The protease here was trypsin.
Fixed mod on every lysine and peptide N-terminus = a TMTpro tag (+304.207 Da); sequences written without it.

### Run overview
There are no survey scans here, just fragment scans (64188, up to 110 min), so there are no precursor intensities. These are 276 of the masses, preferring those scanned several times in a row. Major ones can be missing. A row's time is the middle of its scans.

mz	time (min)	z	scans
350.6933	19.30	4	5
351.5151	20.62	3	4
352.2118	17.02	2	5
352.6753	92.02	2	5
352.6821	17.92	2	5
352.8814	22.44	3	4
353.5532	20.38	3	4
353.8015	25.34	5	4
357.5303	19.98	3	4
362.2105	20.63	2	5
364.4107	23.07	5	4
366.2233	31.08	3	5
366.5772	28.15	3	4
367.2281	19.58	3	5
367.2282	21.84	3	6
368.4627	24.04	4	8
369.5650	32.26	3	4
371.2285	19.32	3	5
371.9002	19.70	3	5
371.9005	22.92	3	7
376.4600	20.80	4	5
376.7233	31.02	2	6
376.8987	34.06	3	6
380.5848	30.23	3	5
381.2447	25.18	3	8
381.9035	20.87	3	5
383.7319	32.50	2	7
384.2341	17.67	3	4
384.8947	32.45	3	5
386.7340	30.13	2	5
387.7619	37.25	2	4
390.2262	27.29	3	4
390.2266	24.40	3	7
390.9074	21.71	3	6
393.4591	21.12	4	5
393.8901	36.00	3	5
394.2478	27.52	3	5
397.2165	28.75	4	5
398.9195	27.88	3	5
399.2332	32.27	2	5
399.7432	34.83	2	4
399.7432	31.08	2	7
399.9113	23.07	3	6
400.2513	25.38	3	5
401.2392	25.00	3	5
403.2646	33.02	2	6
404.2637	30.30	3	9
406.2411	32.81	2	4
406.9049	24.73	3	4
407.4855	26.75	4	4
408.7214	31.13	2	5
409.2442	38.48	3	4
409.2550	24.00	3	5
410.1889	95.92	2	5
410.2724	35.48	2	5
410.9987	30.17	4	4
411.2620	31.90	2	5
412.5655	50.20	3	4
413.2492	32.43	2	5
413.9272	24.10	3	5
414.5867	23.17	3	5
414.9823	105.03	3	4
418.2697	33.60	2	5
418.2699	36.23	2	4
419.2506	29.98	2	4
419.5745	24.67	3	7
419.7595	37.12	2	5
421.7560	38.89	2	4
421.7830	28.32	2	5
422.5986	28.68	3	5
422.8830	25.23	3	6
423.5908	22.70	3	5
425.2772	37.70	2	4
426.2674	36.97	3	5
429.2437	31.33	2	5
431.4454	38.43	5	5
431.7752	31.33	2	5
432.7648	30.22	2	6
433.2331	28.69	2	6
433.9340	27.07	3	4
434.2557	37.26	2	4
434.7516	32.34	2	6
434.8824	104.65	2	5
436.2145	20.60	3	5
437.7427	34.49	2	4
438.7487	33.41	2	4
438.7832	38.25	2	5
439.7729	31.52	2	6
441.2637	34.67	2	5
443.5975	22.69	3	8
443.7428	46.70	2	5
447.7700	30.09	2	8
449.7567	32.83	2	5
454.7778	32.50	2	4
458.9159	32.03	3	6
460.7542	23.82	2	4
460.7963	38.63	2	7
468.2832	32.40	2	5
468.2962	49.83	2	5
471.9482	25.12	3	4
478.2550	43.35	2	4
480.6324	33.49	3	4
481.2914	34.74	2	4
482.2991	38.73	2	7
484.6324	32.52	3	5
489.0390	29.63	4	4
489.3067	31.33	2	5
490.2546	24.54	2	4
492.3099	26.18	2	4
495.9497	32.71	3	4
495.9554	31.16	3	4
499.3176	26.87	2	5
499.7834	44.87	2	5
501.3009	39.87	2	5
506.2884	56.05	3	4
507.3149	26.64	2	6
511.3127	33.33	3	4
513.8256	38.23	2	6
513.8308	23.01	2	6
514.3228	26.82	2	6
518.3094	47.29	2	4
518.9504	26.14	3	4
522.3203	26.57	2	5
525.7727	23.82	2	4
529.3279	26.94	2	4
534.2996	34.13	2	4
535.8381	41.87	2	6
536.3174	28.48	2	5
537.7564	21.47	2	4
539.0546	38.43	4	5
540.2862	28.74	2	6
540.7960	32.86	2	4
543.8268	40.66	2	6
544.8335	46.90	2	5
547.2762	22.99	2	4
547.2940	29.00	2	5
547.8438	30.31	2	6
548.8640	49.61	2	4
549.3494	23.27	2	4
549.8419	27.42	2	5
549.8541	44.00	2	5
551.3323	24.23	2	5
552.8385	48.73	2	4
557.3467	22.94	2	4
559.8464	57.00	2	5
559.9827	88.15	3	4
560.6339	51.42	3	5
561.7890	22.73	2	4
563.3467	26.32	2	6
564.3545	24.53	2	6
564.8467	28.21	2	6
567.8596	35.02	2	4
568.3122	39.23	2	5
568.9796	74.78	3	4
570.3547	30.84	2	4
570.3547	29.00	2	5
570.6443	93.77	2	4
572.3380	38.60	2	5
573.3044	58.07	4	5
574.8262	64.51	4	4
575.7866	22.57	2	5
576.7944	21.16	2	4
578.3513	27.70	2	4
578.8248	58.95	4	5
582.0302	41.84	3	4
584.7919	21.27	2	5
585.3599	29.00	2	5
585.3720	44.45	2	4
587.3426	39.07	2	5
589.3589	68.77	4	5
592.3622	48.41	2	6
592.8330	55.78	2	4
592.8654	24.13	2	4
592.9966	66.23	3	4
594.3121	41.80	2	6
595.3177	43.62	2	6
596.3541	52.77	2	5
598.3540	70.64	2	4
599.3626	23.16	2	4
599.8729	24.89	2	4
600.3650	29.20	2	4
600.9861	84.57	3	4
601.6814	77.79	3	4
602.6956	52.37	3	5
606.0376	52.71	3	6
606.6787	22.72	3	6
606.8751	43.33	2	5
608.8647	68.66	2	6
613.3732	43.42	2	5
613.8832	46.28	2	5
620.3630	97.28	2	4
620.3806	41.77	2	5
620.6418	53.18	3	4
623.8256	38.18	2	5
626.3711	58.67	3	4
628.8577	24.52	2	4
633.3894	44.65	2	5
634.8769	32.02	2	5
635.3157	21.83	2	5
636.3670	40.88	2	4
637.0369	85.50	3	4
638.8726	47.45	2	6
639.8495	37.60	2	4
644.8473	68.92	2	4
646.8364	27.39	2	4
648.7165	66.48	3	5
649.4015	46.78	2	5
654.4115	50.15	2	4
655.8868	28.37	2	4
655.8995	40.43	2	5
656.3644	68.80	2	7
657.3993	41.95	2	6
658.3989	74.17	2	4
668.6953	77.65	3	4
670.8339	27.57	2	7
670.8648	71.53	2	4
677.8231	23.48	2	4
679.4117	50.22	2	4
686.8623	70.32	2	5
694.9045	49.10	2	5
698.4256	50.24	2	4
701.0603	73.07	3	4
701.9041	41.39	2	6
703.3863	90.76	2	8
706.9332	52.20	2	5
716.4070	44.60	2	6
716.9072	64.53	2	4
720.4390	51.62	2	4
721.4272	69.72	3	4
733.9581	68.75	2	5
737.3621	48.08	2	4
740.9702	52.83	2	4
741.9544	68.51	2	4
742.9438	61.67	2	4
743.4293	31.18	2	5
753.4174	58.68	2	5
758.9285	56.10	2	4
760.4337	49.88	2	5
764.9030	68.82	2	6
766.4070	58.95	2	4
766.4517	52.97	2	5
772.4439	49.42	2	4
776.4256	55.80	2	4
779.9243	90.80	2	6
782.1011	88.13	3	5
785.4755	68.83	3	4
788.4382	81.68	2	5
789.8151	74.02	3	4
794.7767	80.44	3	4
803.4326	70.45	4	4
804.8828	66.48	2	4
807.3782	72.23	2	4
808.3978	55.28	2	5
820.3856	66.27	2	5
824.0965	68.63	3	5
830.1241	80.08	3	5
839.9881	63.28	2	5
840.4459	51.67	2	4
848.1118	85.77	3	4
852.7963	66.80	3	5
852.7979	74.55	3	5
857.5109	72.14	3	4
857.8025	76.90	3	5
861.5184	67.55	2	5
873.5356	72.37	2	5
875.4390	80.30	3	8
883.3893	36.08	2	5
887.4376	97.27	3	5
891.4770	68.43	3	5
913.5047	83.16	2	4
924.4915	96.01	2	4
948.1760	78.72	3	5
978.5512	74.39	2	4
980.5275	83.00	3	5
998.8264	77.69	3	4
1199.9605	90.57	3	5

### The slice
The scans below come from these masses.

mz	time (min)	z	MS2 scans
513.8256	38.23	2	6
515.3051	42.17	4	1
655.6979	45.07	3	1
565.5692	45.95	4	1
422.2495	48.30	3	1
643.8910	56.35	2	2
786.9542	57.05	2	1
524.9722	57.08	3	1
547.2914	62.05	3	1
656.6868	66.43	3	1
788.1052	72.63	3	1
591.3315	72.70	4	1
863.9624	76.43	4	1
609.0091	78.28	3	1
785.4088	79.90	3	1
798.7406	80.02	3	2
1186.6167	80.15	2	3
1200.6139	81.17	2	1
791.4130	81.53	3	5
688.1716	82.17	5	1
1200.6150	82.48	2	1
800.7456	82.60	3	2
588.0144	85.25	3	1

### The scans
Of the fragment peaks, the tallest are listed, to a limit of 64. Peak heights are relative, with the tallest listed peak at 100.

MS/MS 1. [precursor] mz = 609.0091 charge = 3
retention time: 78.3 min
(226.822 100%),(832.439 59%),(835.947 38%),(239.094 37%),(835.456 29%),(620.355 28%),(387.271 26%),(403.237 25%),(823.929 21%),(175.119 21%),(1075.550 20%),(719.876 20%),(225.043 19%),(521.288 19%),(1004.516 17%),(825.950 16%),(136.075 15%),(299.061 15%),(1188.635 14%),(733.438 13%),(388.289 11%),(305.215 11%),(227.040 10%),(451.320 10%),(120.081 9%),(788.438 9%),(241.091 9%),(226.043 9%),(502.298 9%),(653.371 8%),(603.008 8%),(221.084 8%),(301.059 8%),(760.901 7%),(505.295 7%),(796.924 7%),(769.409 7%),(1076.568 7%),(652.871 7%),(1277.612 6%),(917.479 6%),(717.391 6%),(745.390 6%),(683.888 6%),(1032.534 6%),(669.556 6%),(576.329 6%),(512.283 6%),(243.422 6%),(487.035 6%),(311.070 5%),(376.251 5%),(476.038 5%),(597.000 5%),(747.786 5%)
Leading candidate: SEVLASEFRDVLR (0.99)
Marked peaks: 175.119 = y1, 387.271 = y3, 502.298 = y4, 403.237 = y6 2+, 652.871 = y11 2+, 717.391 = y12 2+, 521.288 = b2, 620.355 = b3, 733.438 = b4, 719.876 = b10 2+, 769.409 = b11 2+, 825.950 = b12 2+, 788.438 = y6-NH3, 917.479 = y7-NH3, 1004.516 = y8-NH3, 1075.550 = y9-NH3, 1188.635 = y10-NH3, 760.901 = b11-NH3 2+, 603.008 = precursor-H2O 3+, 120.081 = imm F, 305.215 = whole tag, 653.371 = y11 2+ 13C

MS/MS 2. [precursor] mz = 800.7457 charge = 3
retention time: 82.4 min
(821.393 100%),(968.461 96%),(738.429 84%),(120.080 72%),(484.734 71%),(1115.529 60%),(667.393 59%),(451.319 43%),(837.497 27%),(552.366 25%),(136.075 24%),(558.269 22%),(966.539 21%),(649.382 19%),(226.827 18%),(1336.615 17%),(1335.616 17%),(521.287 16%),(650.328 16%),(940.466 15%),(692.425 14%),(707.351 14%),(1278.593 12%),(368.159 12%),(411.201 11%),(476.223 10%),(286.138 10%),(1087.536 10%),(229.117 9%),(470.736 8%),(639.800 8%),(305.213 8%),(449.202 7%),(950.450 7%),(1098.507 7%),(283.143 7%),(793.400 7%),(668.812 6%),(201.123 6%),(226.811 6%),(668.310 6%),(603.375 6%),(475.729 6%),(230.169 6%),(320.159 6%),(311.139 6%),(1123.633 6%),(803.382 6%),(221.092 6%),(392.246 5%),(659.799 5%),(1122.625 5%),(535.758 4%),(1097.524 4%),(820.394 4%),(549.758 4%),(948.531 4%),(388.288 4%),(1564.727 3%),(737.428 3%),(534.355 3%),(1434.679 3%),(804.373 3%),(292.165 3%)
Leading candidate: SEEGNFFYGVEVAS(+27.99)TK (0.90)
Marked peaks: 451.319 = y1, 552.366 = y2, 667.393 = y3, 738.429 = y4, 837.497 = y5, 966.539 = y6, 1122.625 = y8, 940.466 = y14 2+, 392.246 = b1, 521.287 = b2, 650.328 = b3, 707.351 = b4, 821.393 = b5, 968.461 = b6, 1115.529 = b7, 1278.593 = b8, 1335.616 = b9, 1434.679 = b10, 534.355 = y2-H2O, 649.382 = y3-H2O, 948.531 = y6-H2O, 803.382 = b5-H2O, 804.373 = b5-NH3, 950.450 = b6-H2O, 1097.524 = b7-H2O, 1098.507 = b7-NH3, 793.400 = a5, 1087.536 = a7, 201.123 = int(VE-CO), 221.092 = int(YG), 229.117 = int(VE), 283.143 = int(FY-CO), 286.138 = int(GVE), 311.139 = int(FY), 320.159 = int(YGV), 368.159 = int(FYG), 449.202 = int(YGVE), 120.080 = imm F, 136.075 = imm Y, 305.213 = whole tag, 1123.633 = y8 13C, 1336.615 = b9 13C

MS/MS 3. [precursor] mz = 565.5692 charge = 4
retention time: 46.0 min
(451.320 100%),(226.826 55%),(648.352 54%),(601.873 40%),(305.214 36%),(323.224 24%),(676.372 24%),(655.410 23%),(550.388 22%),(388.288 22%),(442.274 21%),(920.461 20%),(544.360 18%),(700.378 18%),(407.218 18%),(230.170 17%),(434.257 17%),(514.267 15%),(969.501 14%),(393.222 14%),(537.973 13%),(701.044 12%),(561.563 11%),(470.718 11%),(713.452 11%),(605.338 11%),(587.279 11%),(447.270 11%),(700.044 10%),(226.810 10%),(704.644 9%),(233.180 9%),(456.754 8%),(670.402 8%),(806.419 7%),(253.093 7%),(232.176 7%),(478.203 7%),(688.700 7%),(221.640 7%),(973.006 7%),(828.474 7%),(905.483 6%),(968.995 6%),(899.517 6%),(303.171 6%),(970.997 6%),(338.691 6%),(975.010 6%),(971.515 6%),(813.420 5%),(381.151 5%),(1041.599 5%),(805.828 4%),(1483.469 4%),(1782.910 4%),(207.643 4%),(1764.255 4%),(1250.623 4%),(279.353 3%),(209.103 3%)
Leading candidate: EVDTGNHDKGFK (0.99)
Marked peaks: 451.320 = y1, 655.410 = y3, 544.360 = y4 2+, 601.873 = y5 2+, 670.402 = y6 2+, 447.270 = y6 3+, 537.973 = y9 3+, 434.257 = b1, 648.352 = b3, 806.419 = b5, 920.461 = b6, 305.214 = whole tag

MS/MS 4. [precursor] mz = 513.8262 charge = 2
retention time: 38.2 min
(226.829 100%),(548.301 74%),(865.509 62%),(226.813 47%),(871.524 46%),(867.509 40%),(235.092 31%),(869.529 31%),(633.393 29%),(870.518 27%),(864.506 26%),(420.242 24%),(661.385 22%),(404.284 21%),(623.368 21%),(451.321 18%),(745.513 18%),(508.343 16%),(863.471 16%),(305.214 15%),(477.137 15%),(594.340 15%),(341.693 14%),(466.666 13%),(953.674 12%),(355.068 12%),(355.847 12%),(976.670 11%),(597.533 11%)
Leading candidate: unidentified

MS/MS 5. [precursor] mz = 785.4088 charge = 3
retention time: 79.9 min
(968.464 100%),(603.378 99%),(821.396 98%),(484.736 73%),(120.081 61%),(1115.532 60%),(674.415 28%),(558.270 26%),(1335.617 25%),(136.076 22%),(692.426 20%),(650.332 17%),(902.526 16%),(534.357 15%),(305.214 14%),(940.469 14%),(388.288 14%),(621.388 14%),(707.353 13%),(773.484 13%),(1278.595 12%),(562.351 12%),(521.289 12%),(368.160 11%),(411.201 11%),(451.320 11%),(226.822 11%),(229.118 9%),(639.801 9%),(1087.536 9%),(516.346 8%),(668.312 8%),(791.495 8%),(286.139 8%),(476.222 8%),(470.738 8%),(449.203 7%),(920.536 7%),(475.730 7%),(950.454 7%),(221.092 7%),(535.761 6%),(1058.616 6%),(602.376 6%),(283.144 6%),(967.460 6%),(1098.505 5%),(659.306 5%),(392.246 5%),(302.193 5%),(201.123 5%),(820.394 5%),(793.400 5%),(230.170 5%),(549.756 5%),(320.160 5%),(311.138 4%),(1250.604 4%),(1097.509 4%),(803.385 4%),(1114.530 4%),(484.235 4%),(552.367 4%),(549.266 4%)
Against scan 2, the neutral mass is about 46.01 Da lighter. Shared peaks include that scan's b3, b4, b5, b6, b7, b8, b9 and y1. Moved by the same mass: that scan's y3 to 621.388, y4 to 692.426, y5 to 791.495, y6 to 920.536.
Leading candidate: SEEGNFFYGVEVAST(-18.01)K (0.90)
Marked peaks: 451.320 = y1, 534.357 = y2, 621.388 = y3, 692.426 = y4, 791.495 = y5, 920.536 = y6, 392.246 = b1, 521.289 = b2, 650.332 = b3, 707.353 = b4, 821.396 = b5, 968.464 = b6, 1115.532 = b7, 1278.595 = b8, 1335.617 = b9, 516.346 = y2-H2O, 603.378 = y3-H2O, 302.193 = y3-H2O 2+, 674.415 = y4-H2O, 773.484 = y5-H2O, 902.526 = y6-H2O, 1058.616 = y8-H2O, 803.385 = b5-H2O, 950.454 = b6-H2O, 1098.505 = b7-NH3, 793.400 = a5, 940.469 = a6, 1087.536 = a7, 1250.604 = a8, 201.123 = int(VE-CO), 221.092 = int(YG), 229.118 = int(VE), 283.144 = int(FY-CO), 286.139 = int(GVE), 311.138 = int(FY), 320.160 = int(YGV), 368.160 = int(FYG), 449.203 = int(YGVE), 120.081 = imm F, 136.076 = imm Y, 305.214 = whole tag

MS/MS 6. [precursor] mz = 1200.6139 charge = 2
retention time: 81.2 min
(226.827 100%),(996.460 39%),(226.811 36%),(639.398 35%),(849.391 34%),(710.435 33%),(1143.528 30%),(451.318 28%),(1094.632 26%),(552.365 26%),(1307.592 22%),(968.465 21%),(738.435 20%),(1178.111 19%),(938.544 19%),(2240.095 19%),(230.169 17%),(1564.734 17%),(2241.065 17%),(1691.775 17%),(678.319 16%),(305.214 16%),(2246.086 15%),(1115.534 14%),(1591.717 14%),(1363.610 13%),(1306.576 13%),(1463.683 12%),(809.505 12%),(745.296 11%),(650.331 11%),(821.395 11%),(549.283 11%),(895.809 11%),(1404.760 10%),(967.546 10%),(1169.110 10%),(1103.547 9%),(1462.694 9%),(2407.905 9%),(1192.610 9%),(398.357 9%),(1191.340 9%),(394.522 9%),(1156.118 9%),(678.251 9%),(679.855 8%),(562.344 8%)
Leading candidate: S(+27.99)EEGNFFYGVEVASTK (0.85)
Marked peaks: 451.318 = y1, 552.365 = y2, 639.398 = y3, 710.435 = y4, 809.505 = y5, 938.544 = y6, 1094.632 = y8, 1404.760 = y10, 549.283 = b2, 678.319 = b3, 849.391 = b5, 996.460 = b6, 1143.528 = b7, 1306.576 = b8, 1363.610 = b9, 1462.694 = b10, 1591.717 = b11, 650.331 = a3, 821.395 = a5, 968.465 = a6, 1115.534 = a7, 305.214 = whole tag

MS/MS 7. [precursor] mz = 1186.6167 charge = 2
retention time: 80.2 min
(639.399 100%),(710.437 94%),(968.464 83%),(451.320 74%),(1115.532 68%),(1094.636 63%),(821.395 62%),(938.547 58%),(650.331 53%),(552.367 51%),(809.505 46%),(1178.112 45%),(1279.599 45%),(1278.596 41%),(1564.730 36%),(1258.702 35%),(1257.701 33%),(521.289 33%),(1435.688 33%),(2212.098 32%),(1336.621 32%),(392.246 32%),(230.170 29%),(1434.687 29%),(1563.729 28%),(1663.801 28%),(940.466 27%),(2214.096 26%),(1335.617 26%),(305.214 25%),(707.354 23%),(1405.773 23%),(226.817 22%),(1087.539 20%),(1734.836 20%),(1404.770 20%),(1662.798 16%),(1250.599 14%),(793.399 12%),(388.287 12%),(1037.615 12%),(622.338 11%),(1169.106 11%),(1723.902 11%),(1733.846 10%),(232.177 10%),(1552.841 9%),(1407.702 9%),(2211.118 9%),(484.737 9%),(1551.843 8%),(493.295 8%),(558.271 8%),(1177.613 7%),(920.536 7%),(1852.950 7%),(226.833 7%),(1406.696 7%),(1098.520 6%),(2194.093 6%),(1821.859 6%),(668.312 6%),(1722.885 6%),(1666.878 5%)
Relative to scan 5, the neutral mass is about 18.01 Da heavier. Recurring here: that scan's b3, b4, b5, b6, b7, b8, b9 and y1. Moved by the same mass: scan 5's y2 to 552.367, y3 to 639.399, y4 to 710.437, y5 to 809.505, y6 to 938.547.
Leading candidate: SEEGNFFYGVEVASTK (0.99)
Marked peaks: 451.320 = y1, 552.367 = y2, 639.399 = y3, 710.437 = y4, 809.505 = y5, 938.547 = y6, 1037.615 = y7, 1094.636 = y8, 1257.701 = y9, 1404.770 = y10, 1551.843 = y11, 392.246 = b1, 521.289 = b2, 650.331 = b3, 707.354 = b4, 821.395 = b5, 968.464 = b6, 1115.532 = b7, 1278.596 = b8, 1335.617 = b9, 1434.687 = b10, 1563.729 = b11, 1662.798 = b12, 1733.846 = b13, 920.536 = y6-H2O, 493.295 = a2, 622.338 = a3, 793.399 = a5, 940.466 = a6, 1087.539 = a7, 1250.599 = a8, 1406.696 = a10, 1177.613 = precursor-H2O 2+, 1178.112 = precursor-NH3 2+, 305.214 = whole tag, 1258.702 = y9 13C, 1279.599 = b8 13C, 1336.621 = b9 13C, 1405.773 = y10 13C, 1407.702 = a10 13C, 1435.688 = b10 13C, 1552.841 = y11 13C, 1564.730 = b11 13C, 1663.801 = b12 13C, 1734.836 = b13 13C

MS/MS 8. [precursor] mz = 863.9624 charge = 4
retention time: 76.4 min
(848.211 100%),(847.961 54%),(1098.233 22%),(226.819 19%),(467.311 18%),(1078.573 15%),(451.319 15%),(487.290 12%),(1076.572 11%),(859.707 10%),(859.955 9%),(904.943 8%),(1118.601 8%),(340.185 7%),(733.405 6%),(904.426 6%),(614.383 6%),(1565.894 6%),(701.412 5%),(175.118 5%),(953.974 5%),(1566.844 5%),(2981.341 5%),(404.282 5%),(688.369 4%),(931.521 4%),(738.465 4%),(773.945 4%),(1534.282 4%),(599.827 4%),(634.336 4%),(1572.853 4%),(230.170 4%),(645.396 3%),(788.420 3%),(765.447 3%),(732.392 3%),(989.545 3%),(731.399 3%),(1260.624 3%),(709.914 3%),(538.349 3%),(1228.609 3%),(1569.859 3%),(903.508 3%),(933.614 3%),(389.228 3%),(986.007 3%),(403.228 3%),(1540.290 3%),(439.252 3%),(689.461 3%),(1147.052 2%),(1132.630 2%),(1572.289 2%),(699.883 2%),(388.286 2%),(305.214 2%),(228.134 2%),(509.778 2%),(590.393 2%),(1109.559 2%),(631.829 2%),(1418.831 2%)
Leading candidate: TNREPVM(+15.99)NLSESEVQEQLDNLVKR (0.90)
Marked peaks: 175.118 = y1, 933.614 = y5, 467.311 = y5 2+, 645.396 = y8 2+, 1418.831 = y9, 709.914 = y9 2+, 773.945 = y10 2+, 931.521 = y13 2+, 403.228 = b4 2+, 631.829 = b8 2+, 688.369 = b9 2+, 953.974 = b14 2+, 1260.624 = b19 2+, 590.393 = y2-NH3, 689.461 = y3-NH3, 701.412 = y9-NH3 2+, 788.420 = b4-NH3, 847.961 = precursor-CH4SO 4+, 859.707 = precursor-NH3 4+, 305.214 = whole tag, 848.211 = precursor-CH4SO 4+ 13C, 859.955 = precursor-NH3 4+ 13C
Probable second peptide in the scan: VDDIELSLSK [z=2] - 451.319 = y1, 538.349 = y2, 634.336 = b3, 738.465 = y4, 989.545 = b6, 1076.572 = b7

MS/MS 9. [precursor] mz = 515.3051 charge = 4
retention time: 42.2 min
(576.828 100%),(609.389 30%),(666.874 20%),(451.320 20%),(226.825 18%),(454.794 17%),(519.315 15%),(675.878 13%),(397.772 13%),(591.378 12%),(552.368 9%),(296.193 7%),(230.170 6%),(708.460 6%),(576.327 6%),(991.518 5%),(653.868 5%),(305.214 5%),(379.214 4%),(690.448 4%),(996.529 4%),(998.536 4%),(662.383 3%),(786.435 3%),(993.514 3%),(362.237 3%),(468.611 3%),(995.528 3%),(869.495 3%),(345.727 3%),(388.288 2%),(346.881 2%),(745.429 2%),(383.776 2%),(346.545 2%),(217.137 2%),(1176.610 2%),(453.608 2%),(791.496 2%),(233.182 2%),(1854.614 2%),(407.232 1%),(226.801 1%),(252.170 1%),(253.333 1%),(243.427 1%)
Leading candidate: GKNEDPTVGTK (0.99)
Marked peaks: 451.320 = y1, 552.368 = y2, 609.389 = y3, 708.460 = y4, 362.237 = b1, 397.772 = b2 2+, 454.794 = b3 2+, 519.315 = b4 2+, 576.828 = b5 2+, 675.878 = b7 2+, 591.378 = y3-H2O, 296.193 = y3-H2O 2+, 690.448 = y4-H2O, 345.727 = y4-H2O 2+, 791.496 = y5-H2O, 666.874 = b7-H2O 2+, 305.214 = whole tag

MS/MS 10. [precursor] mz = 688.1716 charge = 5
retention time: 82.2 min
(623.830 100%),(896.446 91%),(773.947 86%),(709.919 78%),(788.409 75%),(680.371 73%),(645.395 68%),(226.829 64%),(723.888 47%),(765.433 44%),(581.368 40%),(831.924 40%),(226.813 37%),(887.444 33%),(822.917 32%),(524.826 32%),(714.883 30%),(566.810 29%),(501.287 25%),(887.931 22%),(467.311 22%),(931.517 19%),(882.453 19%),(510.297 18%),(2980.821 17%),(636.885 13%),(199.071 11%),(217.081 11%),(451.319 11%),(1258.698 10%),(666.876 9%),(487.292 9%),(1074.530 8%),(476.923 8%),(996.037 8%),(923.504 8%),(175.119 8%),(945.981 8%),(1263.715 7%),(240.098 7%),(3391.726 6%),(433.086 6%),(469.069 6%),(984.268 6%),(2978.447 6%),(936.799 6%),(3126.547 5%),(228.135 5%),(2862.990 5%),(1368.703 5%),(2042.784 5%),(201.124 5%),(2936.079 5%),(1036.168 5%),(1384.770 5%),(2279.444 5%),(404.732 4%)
Relative to scan 8, this peptide measures about 16.00 Da lighter. The peaks in common include that scan's y1, y5 2+, y8 2+, y9 2+, y10 2+ and y13 2+. Moved by the same mass, divided by the ion's charge: that scan's b8 2+ to 623.830, b9 2+ to 680.371, b14 2+ to 945.981.
Leading candidate: TNREPVMNLSESEVQEQLDNLVKR (0.99)
Marked peaks: 175.119 = y1, 467.311 = y5 2+, 524.826 = y6 2+, 581.368 = y7 2+, 645.395 = y8 2+, 709.919 = y9 2+, 773.947 = y10 2+, 931.517 = y13 2+, 996.037 = y14 2+, 501.287 = b6 2+, 566.810 = b7 2+, 623.830 = b8 2+, 680.371 = b9 2+, 723.888 = b10 2+, 788.409 = b11 2+, 831.924 = b12 2+, 896.446 = b13 2+, 945.981 = b14 2+, 1074.530 = b16 2+, 636.885 = y8-NH3 2+, 765.433 = y10-NH3 2+, 714.883 = b10-H2O 2+, 822.917 = b12-H2O 2+, 887.444 = b13-H2O 2+, 887.931 = b13-NH3 2+, 199.071 = int(SE-H2O), 201.124 = int(LS), 217.081 = int(SE), 228.135 = int(NL)

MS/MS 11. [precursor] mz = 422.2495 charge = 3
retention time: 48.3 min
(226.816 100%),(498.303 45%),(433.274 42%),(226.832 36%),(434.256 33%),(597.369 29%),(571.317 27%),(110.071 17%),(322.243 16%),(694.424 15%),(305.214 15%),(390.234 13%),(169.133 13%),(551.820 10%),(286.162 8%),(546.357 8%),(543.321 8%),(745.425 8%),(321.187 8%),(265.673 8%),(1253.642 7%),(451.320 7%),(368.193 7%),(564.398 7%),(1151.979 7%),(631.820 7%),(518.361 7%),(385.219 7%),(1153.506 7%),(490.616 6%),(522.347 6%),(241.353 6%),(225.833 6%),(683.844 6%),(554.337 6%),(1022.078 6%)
Leading candidate: EHPVLLN(-17.03)R (0.70)
Marked peaks: 385.219 = y3, 498.303 = y4, 597.369 = y5, 694.424 = y6, 434.256 = b1, 571.317 = b2, 286.162 = b2 2+, 368.193 = y3-NH3, 543.321 = a2, 110.071 = imm H, 305.214 = whole tag

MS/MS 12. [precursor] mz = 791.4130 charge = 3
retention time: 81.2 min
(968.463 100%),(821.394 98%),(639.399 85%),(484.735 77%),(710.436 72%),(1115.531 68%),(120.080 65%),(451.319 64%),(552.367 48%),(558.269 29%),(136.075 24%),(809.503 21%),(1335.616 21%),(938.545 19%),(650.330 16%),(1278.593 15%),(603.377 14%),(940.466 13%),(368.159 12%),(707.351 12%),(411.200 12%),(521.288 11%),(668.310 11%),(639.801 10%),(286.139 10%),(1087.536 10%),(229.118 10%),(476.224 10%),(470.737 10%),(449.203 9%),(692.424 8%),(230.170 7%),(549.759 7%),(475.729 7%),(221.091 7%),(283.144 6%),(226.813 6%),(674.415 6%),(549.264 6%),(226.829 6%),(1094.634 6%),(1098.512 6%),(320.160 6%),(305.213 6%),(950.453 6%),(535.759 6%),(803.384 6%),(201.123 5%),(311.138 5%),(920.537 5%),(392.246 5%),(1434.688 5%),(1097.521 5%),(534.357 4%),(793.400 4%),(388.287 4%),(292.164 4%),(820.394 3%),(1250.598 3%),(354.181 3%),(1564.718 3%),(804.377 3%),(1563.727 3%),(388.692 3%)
The same neutral mass as scan 7, at another charge. Recurring here: scan 7's b11, y1, y2, y3, y4, y5, y6 and y8.
Leading candidate: SEEGNFFYGVEVASTK (0.99)
Marked peaks: 451.319 = y1, 552.367 = y2, 639.399 = y3, 710.436 = y4, 809.503 = y5, 938.545 = y6, 1094.634 = y8, 392.246 = b1, 521.288 = b2, 650.330 = b3, 707.351 = b4, 821.394 = b5, 968.463 = b6, 1115.531 = b7, 1278.593 = b8, 1335.616 = b9, 1434.688 = b10, 1563.727 = b11, 534.357 = y2-H2O, 692.424 = y4-H2O, 920.537 = y6-H2O, 803.384 = b5-H2O, 950.453 = b6-H2O, 1097.521 = b7-H2O, 1098.512 = b7-NH3, 793.400 = a5, 940.466 = a6, 1087.536 = a7, 1250.598 = a8, 201.123 = int(VE-CO), 221.091 = int(YG), 229.118 = int(VE), 283.144 = int(FY-CO), 286.139 = int(GVE), 311.138 = int(FY), 320.160 = int(YGV), 368.159 = int(FYG), 449.203 = int(YGVE), 120.080 = imm F, 136.075 = imm Y, 305.213 = whole tag, 1564.718 = b11 13C

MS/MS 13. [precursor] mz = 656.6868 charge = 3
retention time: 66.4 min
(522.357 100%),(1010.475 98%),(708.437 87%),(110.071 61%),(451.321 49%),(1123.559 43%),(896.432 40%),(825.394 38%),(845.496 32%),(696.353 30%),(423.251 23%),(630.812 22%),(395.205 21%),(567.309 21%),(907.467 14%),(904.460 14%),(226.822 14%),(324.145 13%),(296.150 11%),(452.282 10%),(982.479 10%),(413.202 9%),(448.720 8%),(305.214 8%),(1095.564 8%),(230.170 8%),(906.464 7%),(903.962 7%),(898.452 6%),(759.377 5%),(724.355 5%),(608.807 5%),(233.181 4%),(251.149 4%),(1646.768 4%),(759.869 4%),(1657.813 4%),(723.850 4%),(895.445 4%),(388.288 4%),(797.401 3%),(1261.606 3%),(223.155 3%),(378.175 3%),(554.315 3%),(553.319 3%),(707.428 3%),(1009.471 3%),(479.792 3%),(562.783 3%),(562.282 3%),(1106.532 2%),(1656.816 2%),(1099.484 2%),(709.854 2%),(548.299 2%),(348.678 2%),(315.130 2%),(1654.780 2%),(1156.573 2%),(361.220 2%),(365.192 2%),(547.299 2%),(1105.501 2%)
Leading candidate: FDEEANIHWAK (0.99)
Marked peaks: 451.321 = y1, 522.357 = y2, 708.437 = y3, 845.496 = y4, 423.251 = y4 2+, 479.792 = y5 2+, 452.282 = b1, 567.309 = b2, 696.353 = b3, 825.394 = b4, 896.432 = b5, 1010.475 = b6, 1123.559 = b7, 630.812 = b8 2+, 723.850 = b9 2+, 759.377 = b10 2+, 1106.532 = b7-NH3, 797.401 = a4, 982.479 = a6, 1095.564 = a7, 223.155 = int(IH-CO), 251.149 = int(IH), 296.150 = int(HW-CO), 315.130 = int(EAN), 324.145 = int(HW), 365.192 = int(NIH), 110.071 = imm H, 305.214 = whole tag, 724.355 = b9 2+ 13C

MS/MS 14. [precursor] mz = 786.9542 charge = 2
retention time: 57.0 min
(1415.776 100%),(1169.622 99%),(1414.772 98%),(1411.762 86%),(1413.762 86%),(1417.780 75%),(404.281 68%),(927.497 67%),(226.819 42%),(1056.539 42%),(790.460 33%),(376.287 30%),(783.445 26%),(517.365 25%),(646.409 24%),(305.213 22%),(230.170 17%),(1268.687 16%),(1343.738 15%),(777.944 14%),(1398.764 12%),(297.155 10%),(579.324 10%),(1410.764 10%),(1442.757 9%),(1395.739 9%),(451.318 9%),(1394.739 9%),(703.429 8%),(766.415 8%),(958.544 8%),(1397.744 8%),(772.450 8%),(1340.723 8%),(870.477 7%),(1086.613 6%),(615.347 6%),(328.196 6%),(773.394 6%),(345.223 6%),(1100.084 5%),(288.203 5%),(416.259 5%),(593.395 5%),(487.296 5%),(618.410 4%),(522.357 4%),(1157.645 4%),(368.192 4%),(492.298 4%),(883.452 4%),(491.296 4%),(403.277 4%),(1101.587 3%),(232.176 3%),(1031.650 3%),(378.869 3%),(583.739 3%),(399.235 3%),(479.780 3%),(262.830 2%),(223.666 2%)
Leading candidate: VIEGSPAQAAGLR (0.99)
Marked peaks: 288.203 = y2, 345.223 = y3, 416.259 = y4, 487.296 = y5, 783.445 = y8, 870.477 = y9, 927.497 = y10, 1056.539 = y11, 1169.622 = y12, 404.281 = b1, 517.365 = b2, 646.409 = b3, 703.429 = b4, 790.460 = b5, 958.544 = b7, 1086.613 = b8, 1157.645 = b9, 328.196 = y3-NH3, 399.235 = y4-NH3, 766.415 = y8-NH3, 772.450 = b5-H2O, 1268.687 = b11-NH3, 376.287 = a1, 618.410 = a3, 777.944 = precursor-H2O 2+, 297.155 = int(PAQ), 368.192 = int(PAQA), 305.213 = whole tag

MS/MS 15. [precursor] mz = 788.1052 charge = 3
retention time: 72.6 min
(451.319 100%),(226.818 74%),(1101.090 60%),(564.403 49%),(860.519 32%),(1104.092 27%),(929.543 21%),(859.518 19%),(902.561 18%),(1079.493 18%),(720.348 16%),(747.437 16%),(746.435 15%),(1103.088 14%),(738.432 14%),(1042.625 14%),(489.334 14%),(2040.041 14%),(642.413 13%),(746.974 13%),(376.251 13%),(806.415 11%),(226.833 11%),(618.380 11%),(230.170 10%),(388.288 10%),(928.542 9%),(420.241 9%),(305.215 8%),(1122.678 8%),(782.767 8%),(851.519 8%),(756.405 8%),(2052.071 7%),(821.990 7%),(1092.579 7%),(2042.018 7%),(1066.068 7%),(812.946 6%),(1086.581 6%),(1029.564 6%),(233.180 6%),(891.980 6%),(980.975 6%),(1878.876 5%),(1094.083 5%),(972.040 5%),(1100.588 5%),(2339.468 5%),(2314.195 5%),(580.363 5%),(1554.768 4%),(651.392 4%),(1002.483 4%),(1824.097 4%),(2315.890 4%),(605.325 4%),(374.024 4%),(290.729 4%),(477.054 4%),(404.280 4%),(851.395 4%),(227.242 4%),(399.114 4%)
Leading candidate: DANDMLDKLSAEK (0.99)
Marked peaks: 451.319 = y1, 580.363 = y2, 651.392 = y3, 738.432 = y4, 851.519 = y5, 642.413 = y6 2+, 821.990 = y9 2+, 972.040 = y12 2+, 420.241 = b1, 605.325 = b3, 720.348 = b4, 851.395 = b5, 1079.493 = b7, 756.405 = b8 2+, 812.946 = b9 2+, 891.980 = b11 2+, 305.215 = whole tag

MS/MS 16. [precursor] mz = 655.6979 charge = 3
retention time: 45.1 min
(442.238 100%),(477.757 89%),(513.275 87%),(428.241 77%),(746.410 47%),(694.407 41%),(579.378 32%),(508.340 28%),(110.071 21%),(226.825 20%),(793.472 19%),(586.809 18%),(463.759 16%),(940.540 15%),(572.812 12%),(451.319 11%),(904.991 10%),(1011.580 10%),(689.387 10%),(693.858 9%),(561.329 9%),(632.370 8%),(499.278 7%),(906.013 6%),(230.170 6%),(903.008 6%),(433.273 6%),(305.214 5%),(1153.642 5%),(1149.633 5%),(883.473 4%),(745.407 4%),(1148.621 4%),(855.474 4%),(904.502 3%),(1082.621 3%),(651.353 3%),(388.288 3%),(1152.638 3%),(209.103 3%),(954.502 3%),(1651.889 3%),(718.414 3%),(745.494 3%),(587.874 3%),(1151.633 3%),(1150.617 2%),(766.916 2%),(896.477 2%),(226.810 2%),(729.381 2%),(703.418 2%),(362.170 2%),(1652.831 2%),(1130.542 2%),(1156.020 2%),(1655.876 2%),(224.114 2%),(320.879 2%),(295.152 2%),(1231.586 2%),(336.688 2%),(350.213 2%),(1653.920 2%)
Leading candidate: QQAGGHAAFVDAGK (0.99)
Marked peaks: 451.319 = y1, 508.340 = y2, 579.378 = y3, 694.407 = y4, 793.472 = y5, 940.540 = y6, 1011.580 = y7, 1082.621 = y8, 766.916 = y13 2+, 433.273 = b1, 561.329 = b2, 632.370 = b3, 689.387 = b4, 746.410 = b5, 883.473 = b6, 442.238 = b6 2+, 954.502 = b7, 477.757 = b7 2+, 513.275 = b8 2+, 586.809 = b9 2+, 693.858 = b11 2+, 729.381 = b12 2+, 718.414 = a5, 855.474 = a6, 209.103 = int(HA), 362.170 = int(FVD), 110.071 = imm H, 305.214 = whole tag

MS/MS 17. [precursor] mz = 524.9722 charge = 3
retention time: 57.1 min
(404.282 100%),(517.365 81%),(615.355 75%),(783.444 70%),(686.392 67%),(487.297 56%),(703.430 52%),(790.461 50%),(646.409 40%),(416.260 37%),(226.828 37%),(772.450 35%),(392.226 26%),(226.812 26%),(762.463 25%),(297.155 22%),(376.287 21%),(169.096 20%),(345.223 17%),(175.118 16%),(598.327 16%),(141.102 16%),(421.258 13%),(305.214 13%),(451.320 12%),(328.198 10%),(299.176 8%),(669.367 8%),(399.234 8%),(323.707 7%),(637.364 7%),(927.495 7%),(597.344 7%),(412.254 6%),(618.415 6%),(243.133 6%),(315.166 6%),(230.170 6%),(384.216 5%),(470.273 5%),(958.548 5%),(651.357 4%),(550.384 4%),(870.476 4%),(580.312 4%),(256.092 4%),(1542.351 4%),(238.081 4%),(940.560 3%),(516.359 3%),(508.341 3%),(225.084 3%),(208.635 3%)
Same neutral mass as scan 14, at another charge and at about the same time. Shared peaks include scan 14's b5, b7, y3, y4, y5, y8, y9 and y10.
Leading candidate: VIEGSPAQAAGLR (0.99)
Marked peaks: 175.118 = y1, 345.223 = y3, 416.260 = y4, 208.635 = y4 2+, 487.297 = y5, 615.355 = y6, 686.392 = y7, 783.444 = y8, 392.226 = y8 2+, 870.476 = y9, 927.495 = y10, 404.282 = b1, 517.365 = b2, 646.409 = b3, 703.430 = b4, 790.461 = b5, 958.548 = b7, 328.198 = y3-NH3, 399.234 = y4-NH3, 470.273 = y5-NH3, 598.327 = y6-NH3, 669.367 = y7-NH3, 772.450 = b5-H2O, 376.287 = a1, 618.415 = a3, 762.463 = a5, 141.102 = int(PA-CO), 169.096 = int(PA), 243.133 = int(IE), 297.155 = int(PAQ), 305.214 = whole tag

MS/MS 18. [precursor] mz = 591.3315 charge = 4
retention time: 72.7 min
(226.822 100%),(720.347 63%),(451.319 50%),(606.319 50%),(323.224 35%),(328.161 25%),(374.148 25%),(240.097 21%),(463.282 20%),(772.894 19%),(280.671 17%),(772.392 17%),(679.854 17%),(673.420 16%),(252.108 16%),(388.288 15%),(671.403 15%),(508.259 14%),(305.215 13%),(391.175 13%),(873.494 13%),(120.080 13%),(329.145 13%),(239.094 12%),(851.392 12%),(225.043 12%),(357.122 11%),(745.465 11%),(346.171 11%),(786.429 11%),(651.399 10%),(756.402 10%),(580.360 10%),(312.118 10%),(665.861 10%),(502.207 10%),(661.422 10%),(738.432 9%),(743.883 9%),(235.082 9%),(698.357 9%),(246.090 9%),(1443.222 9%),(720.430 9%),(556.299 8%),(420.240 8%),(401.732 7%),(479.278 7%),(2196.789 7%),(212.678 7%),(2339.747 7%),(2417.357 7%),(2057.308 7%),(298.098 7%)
The same neutral mass as scan 15, in a different charge state and at about the same time. Shared peaks include that scan's b1, b4, b5, b8 2+, y1, y2, y3 and y4.
Leading candidate: DANDMLDKLSAEK (0.99)
Marked peaks: 451.319 = y1, 580.360 = y2, 651.399 = y3, 738.432 = y4, 420.240 = b1, 720.347 = b4, 851.392 = b5, 756.402 = b8 2+, 463.282 = a2, 661.422 = int(LDK), 305.215 = whole tag

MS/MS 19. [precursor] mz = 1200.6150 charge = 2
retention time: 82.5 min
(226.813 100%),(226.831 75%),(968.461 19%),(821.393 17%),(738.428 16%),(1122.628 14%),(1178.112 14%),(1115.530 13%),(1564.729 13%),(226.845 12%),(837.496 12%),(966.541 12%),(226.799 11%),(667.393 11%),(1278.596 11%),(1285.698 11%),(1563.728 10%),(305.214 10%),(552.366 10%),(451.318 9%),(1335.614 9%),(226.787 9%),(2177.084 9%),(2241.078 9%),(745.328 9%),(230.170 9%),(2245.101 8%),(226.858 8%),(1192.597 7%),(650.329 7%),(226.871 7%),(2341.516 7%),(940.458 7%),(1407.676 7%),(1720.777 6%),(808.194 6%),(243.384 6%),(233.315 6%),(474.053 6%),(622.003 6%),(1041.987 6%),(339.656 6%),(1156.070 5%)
The same neutral mass as scan 2, in a different charge state and at about the same time. Recurring here: scan 2's b9, y1, y2, y3, y4, y5, y6 and y8.
Leading candidate: SEEGNFFYGVEVAS(+27.99)TK (0.90)
Marked peaks: 451.318 = y1, 552.366 = y2, 667.393 = y3, 738.428 = y4, 837.496 = y5, 966.541 = y6, 1122.628 = y8, 1285.698 = y9, 650.329 = b3, 821.393 = b5, 968.461 = b6, 1115.530 = b7, 1278.596 = b8, 1335.614 = b9, 1563.728 = b11, 305.214 = whole tag, 1564.729 = b11 13C

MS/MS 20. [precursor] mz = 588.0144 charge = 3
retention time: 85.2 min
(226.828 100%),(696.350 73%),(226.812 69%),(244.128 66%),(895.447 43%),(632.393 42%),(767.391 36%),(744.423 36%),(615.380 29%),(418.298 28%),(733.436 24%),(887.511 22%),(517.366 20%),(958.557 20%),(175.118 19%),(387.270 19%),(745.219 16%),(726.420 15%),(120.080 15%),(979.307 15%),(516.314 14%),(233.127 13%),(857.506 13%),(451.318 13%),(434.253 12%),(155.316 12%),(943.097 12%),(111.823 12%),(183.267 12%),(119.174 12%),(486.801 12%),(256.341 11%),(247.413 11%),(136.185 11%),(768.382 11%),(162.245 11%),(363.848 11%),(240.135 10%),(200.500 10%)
Leading candidate: LVDTATLEVEVLR (0.99)
Marked peaks: 175.118 = y1, 387.270 = y3, 516.314 = y4, 615.380 = y5, 744.423 = y6, 857.506 = y7, 958.557 = y8, 418.298 = b1, 517.366 = b2, 632.393 = b3, 733.436 = b4, 887.511 = b6-H2O

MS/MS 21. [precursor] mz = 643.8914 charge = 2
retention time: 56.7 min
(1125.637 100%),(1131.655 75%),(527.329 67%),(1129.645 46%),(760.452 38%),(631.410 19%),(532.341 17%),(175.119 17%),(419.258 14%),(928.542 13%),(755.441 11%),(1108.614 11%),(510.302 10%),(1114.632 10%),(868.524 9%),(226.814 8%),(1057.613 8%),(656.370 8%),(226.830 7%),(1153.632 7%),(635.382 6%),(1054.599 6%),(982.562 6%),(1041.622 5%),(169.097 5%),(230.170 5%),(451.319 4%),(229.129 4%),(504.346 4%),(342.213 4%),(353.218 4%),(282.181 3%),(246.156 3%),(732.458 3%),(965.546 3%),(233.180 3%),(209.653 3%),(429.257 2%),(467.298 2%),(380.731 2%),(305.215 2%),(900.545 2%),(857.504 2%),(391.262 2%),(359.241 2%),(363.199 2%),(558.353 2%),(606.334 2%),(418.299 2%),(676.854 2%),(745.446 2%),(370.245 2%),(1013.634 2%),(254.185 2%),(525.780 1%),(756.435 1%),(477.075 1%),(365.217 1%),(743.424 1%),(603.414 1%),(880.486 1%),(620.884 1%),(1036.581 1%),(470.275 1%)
Leading candidate: NLVEPAIAR (0.99)
Marked peaks: 175.119 = y1, 246.156 = y2, 359.241 = y3, 527.329 = y5, 656.370 = y6, 755.441 = y7, 868.524 = y8, 419.258 = b1, 532.341 = b2, 631.410 = b3, 760.452 = b4, 857.504 = b5, 928.542 = b6, 1041.622 = b7, 229.129 = y2-NH3, 342.213 = y3-NH3, 510.302 = y5-NH3, 743.424 = b4-NH3, 391.262 = a1, 504.346 = a2, 603.414 = a3, 732.458 = a4, 900.545 = a6, 1013.634 = a7, 635.382 = precursor-NH3 2+, 169.097 = int(PA), 282.181 = int(PAI), 353.218 = int(PAIA), 305.215 = whole tag

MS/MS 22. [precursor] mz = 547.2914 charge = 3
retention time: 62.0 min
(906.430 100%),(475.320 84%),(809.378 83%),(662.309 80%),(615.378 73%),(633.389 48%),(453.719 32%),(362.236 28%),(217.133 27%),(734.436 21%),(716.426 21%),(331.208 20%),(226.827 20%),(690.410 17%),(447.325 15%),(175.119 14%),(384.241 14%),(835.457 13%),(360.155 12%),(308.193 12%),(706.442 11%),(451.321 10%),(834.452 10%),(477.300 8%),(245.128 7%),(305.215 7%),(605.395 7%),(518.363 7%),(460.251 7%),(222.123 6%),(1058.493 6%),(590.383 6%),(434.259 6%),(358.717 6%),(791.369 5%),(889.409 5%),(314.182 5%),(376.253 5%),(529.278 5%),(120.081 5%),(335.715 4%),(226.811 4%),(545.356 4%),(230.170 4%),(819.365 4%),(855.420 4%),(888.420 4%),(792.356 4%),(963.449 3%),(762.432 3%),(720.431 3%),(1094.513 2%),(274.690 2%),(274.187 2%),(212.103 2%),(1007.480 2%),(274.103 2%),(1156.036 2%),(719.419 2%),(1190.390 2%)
Leading candidate: GLASTPFDSEGVR (0.99)
Marked peaks: 175.119 = y1, 274.187 = y2, 331.208 = y3, 460.251 = y4, 662.309 = y6, 809.378 = y7, 906.430 = y8, 453.719 = y8 2+, 1007.480 = y9, 1094.513 = y10, 362.236 = b1, 475.320 = b2, 633.389 = b4, 734.436 = b5, 314.182 = y3-NH3, 791.369 = y7-H2O, 792.356 = y7-NH3, 888.420 = y8-H2O, 889.409 = y8-NH3, 615.378 = b4-H2O, 716.426 = b5-H2O, 447.325 = a2, 518.363 = a3, 605.395 = a4, 706.442 = a5, 217.133 = int(PF-CO), 245.128 = int(PF), 274.103 = int(SEG), 360.155 = int(PFD), 120.081 = imm F, 305.215 = whole tag

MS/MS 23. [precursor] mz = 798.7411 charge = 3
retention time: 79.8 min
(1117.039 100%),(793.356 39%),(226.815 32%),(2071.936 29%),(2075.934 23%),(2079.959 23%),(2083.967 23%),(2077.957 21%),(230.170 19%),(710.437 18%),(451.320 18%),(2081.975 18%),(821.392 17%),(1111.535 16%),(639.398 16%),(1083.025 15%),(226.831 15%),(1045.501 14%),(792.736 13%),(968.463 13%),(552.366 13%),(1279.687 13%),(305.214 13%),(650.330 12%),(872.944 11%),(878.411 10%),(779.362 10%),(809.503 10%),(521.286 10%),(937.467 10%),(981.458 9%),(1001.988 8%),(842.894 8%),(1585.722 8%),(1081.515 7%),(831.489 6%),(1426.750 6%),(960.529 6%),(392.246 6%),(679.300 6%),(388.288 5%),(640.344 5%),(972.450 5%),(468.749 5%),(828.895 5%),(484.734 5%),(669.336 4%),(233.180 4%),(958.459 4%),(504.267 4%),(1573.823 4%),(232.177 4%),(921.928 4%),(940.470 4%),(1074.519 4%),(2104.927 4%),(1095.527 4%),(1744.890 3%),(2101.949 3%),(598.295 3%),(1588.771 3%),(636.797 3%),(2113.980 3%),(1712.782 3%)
Against scan 7, the neutral mass is about 21.98 Da heavier. The peaks in common include scan 7's b3, b5, b6, y1, y2, y3, y4 and y5. Shifted by that mass: that scan's b11 to 1585.722, y6 to 960.529, y9 to 1279.687, y10 to 1426.750, y11 to 1573.823.
Leading candidate: SEEGNFFYGVEVASTK plus a sodium ion in place of a proton (+21.982 Da), site not determined (0.90)
Marked peaks: 451.320 = y1, 552.366 = y2, 639.398 = y3, 710.437 = y4, 809.503 = y5, 960.529 = y6, 1279.687 = y9, 640.344 = y9 2+, 1426.750 = y10, 1573.823 = y11, 1744.890 = y13, 872.944 = y13 2+, 937.467 = y14 2+, 1001.988 = y15 2+, 392.246 = b1, 521.286 = b2, 650.330 = b3, 821.392 = b5, 968.463 = b6, 1585.722 = b11, 940.470 = a6, 792.736 = precursor-H2O 3+, 305.214 = whole tag

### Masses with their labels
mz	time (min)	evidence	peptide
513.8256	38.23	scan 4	unassigned
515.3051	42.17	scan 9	GKNEDPTVGTK
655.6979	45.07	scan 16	QQAGGHAAFVDAGK
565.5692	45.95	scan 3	EVDTGNHDKGFK
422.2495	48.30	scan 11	EHPVLLN(-17.03)R (uncertain)
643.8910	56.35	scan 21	NLVEPAIAR
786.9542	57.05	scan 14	VIEGSPAQAAGLR
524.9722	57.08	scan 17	VIEGSPAQAAGLR
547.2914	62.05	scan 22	GLASTPFDSEGVR
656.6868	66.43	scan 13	FDEEANIHWAK
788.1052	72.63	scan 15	DANDMLDKLSAEK
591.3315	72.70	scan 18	DANDMLDKLSAEK
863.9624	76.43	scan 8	TNREPVM(+15.99)NLSESEVQEQLDNLVKR
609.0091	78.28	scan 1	SEVLASEFRDVLR
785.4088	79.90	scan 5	SEEGNFFYGVEVAST(-18.01)K
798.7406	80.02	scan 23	SEEGNFFYGVEVASTK with a sodium ion in place of a proton (+21.982 Da); the site is not settled
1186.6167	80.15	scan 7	SEEGNFFYGVEVASTK
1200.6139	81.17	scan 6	S(+27.99)EEGNFFYGVEVASTK
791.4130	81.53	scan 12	SEEGNFFYGVEVASTK
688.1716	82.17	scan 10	TNREPVMNLSESEVQEQLDNLVKR
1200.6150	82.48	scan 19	SEEGNFFYGVEVAS(+27.99)TK
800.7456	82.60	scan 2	SEEGNFFYGVEVAS(+27.99)TK
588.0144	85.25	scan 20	LVDTATLEVEVLR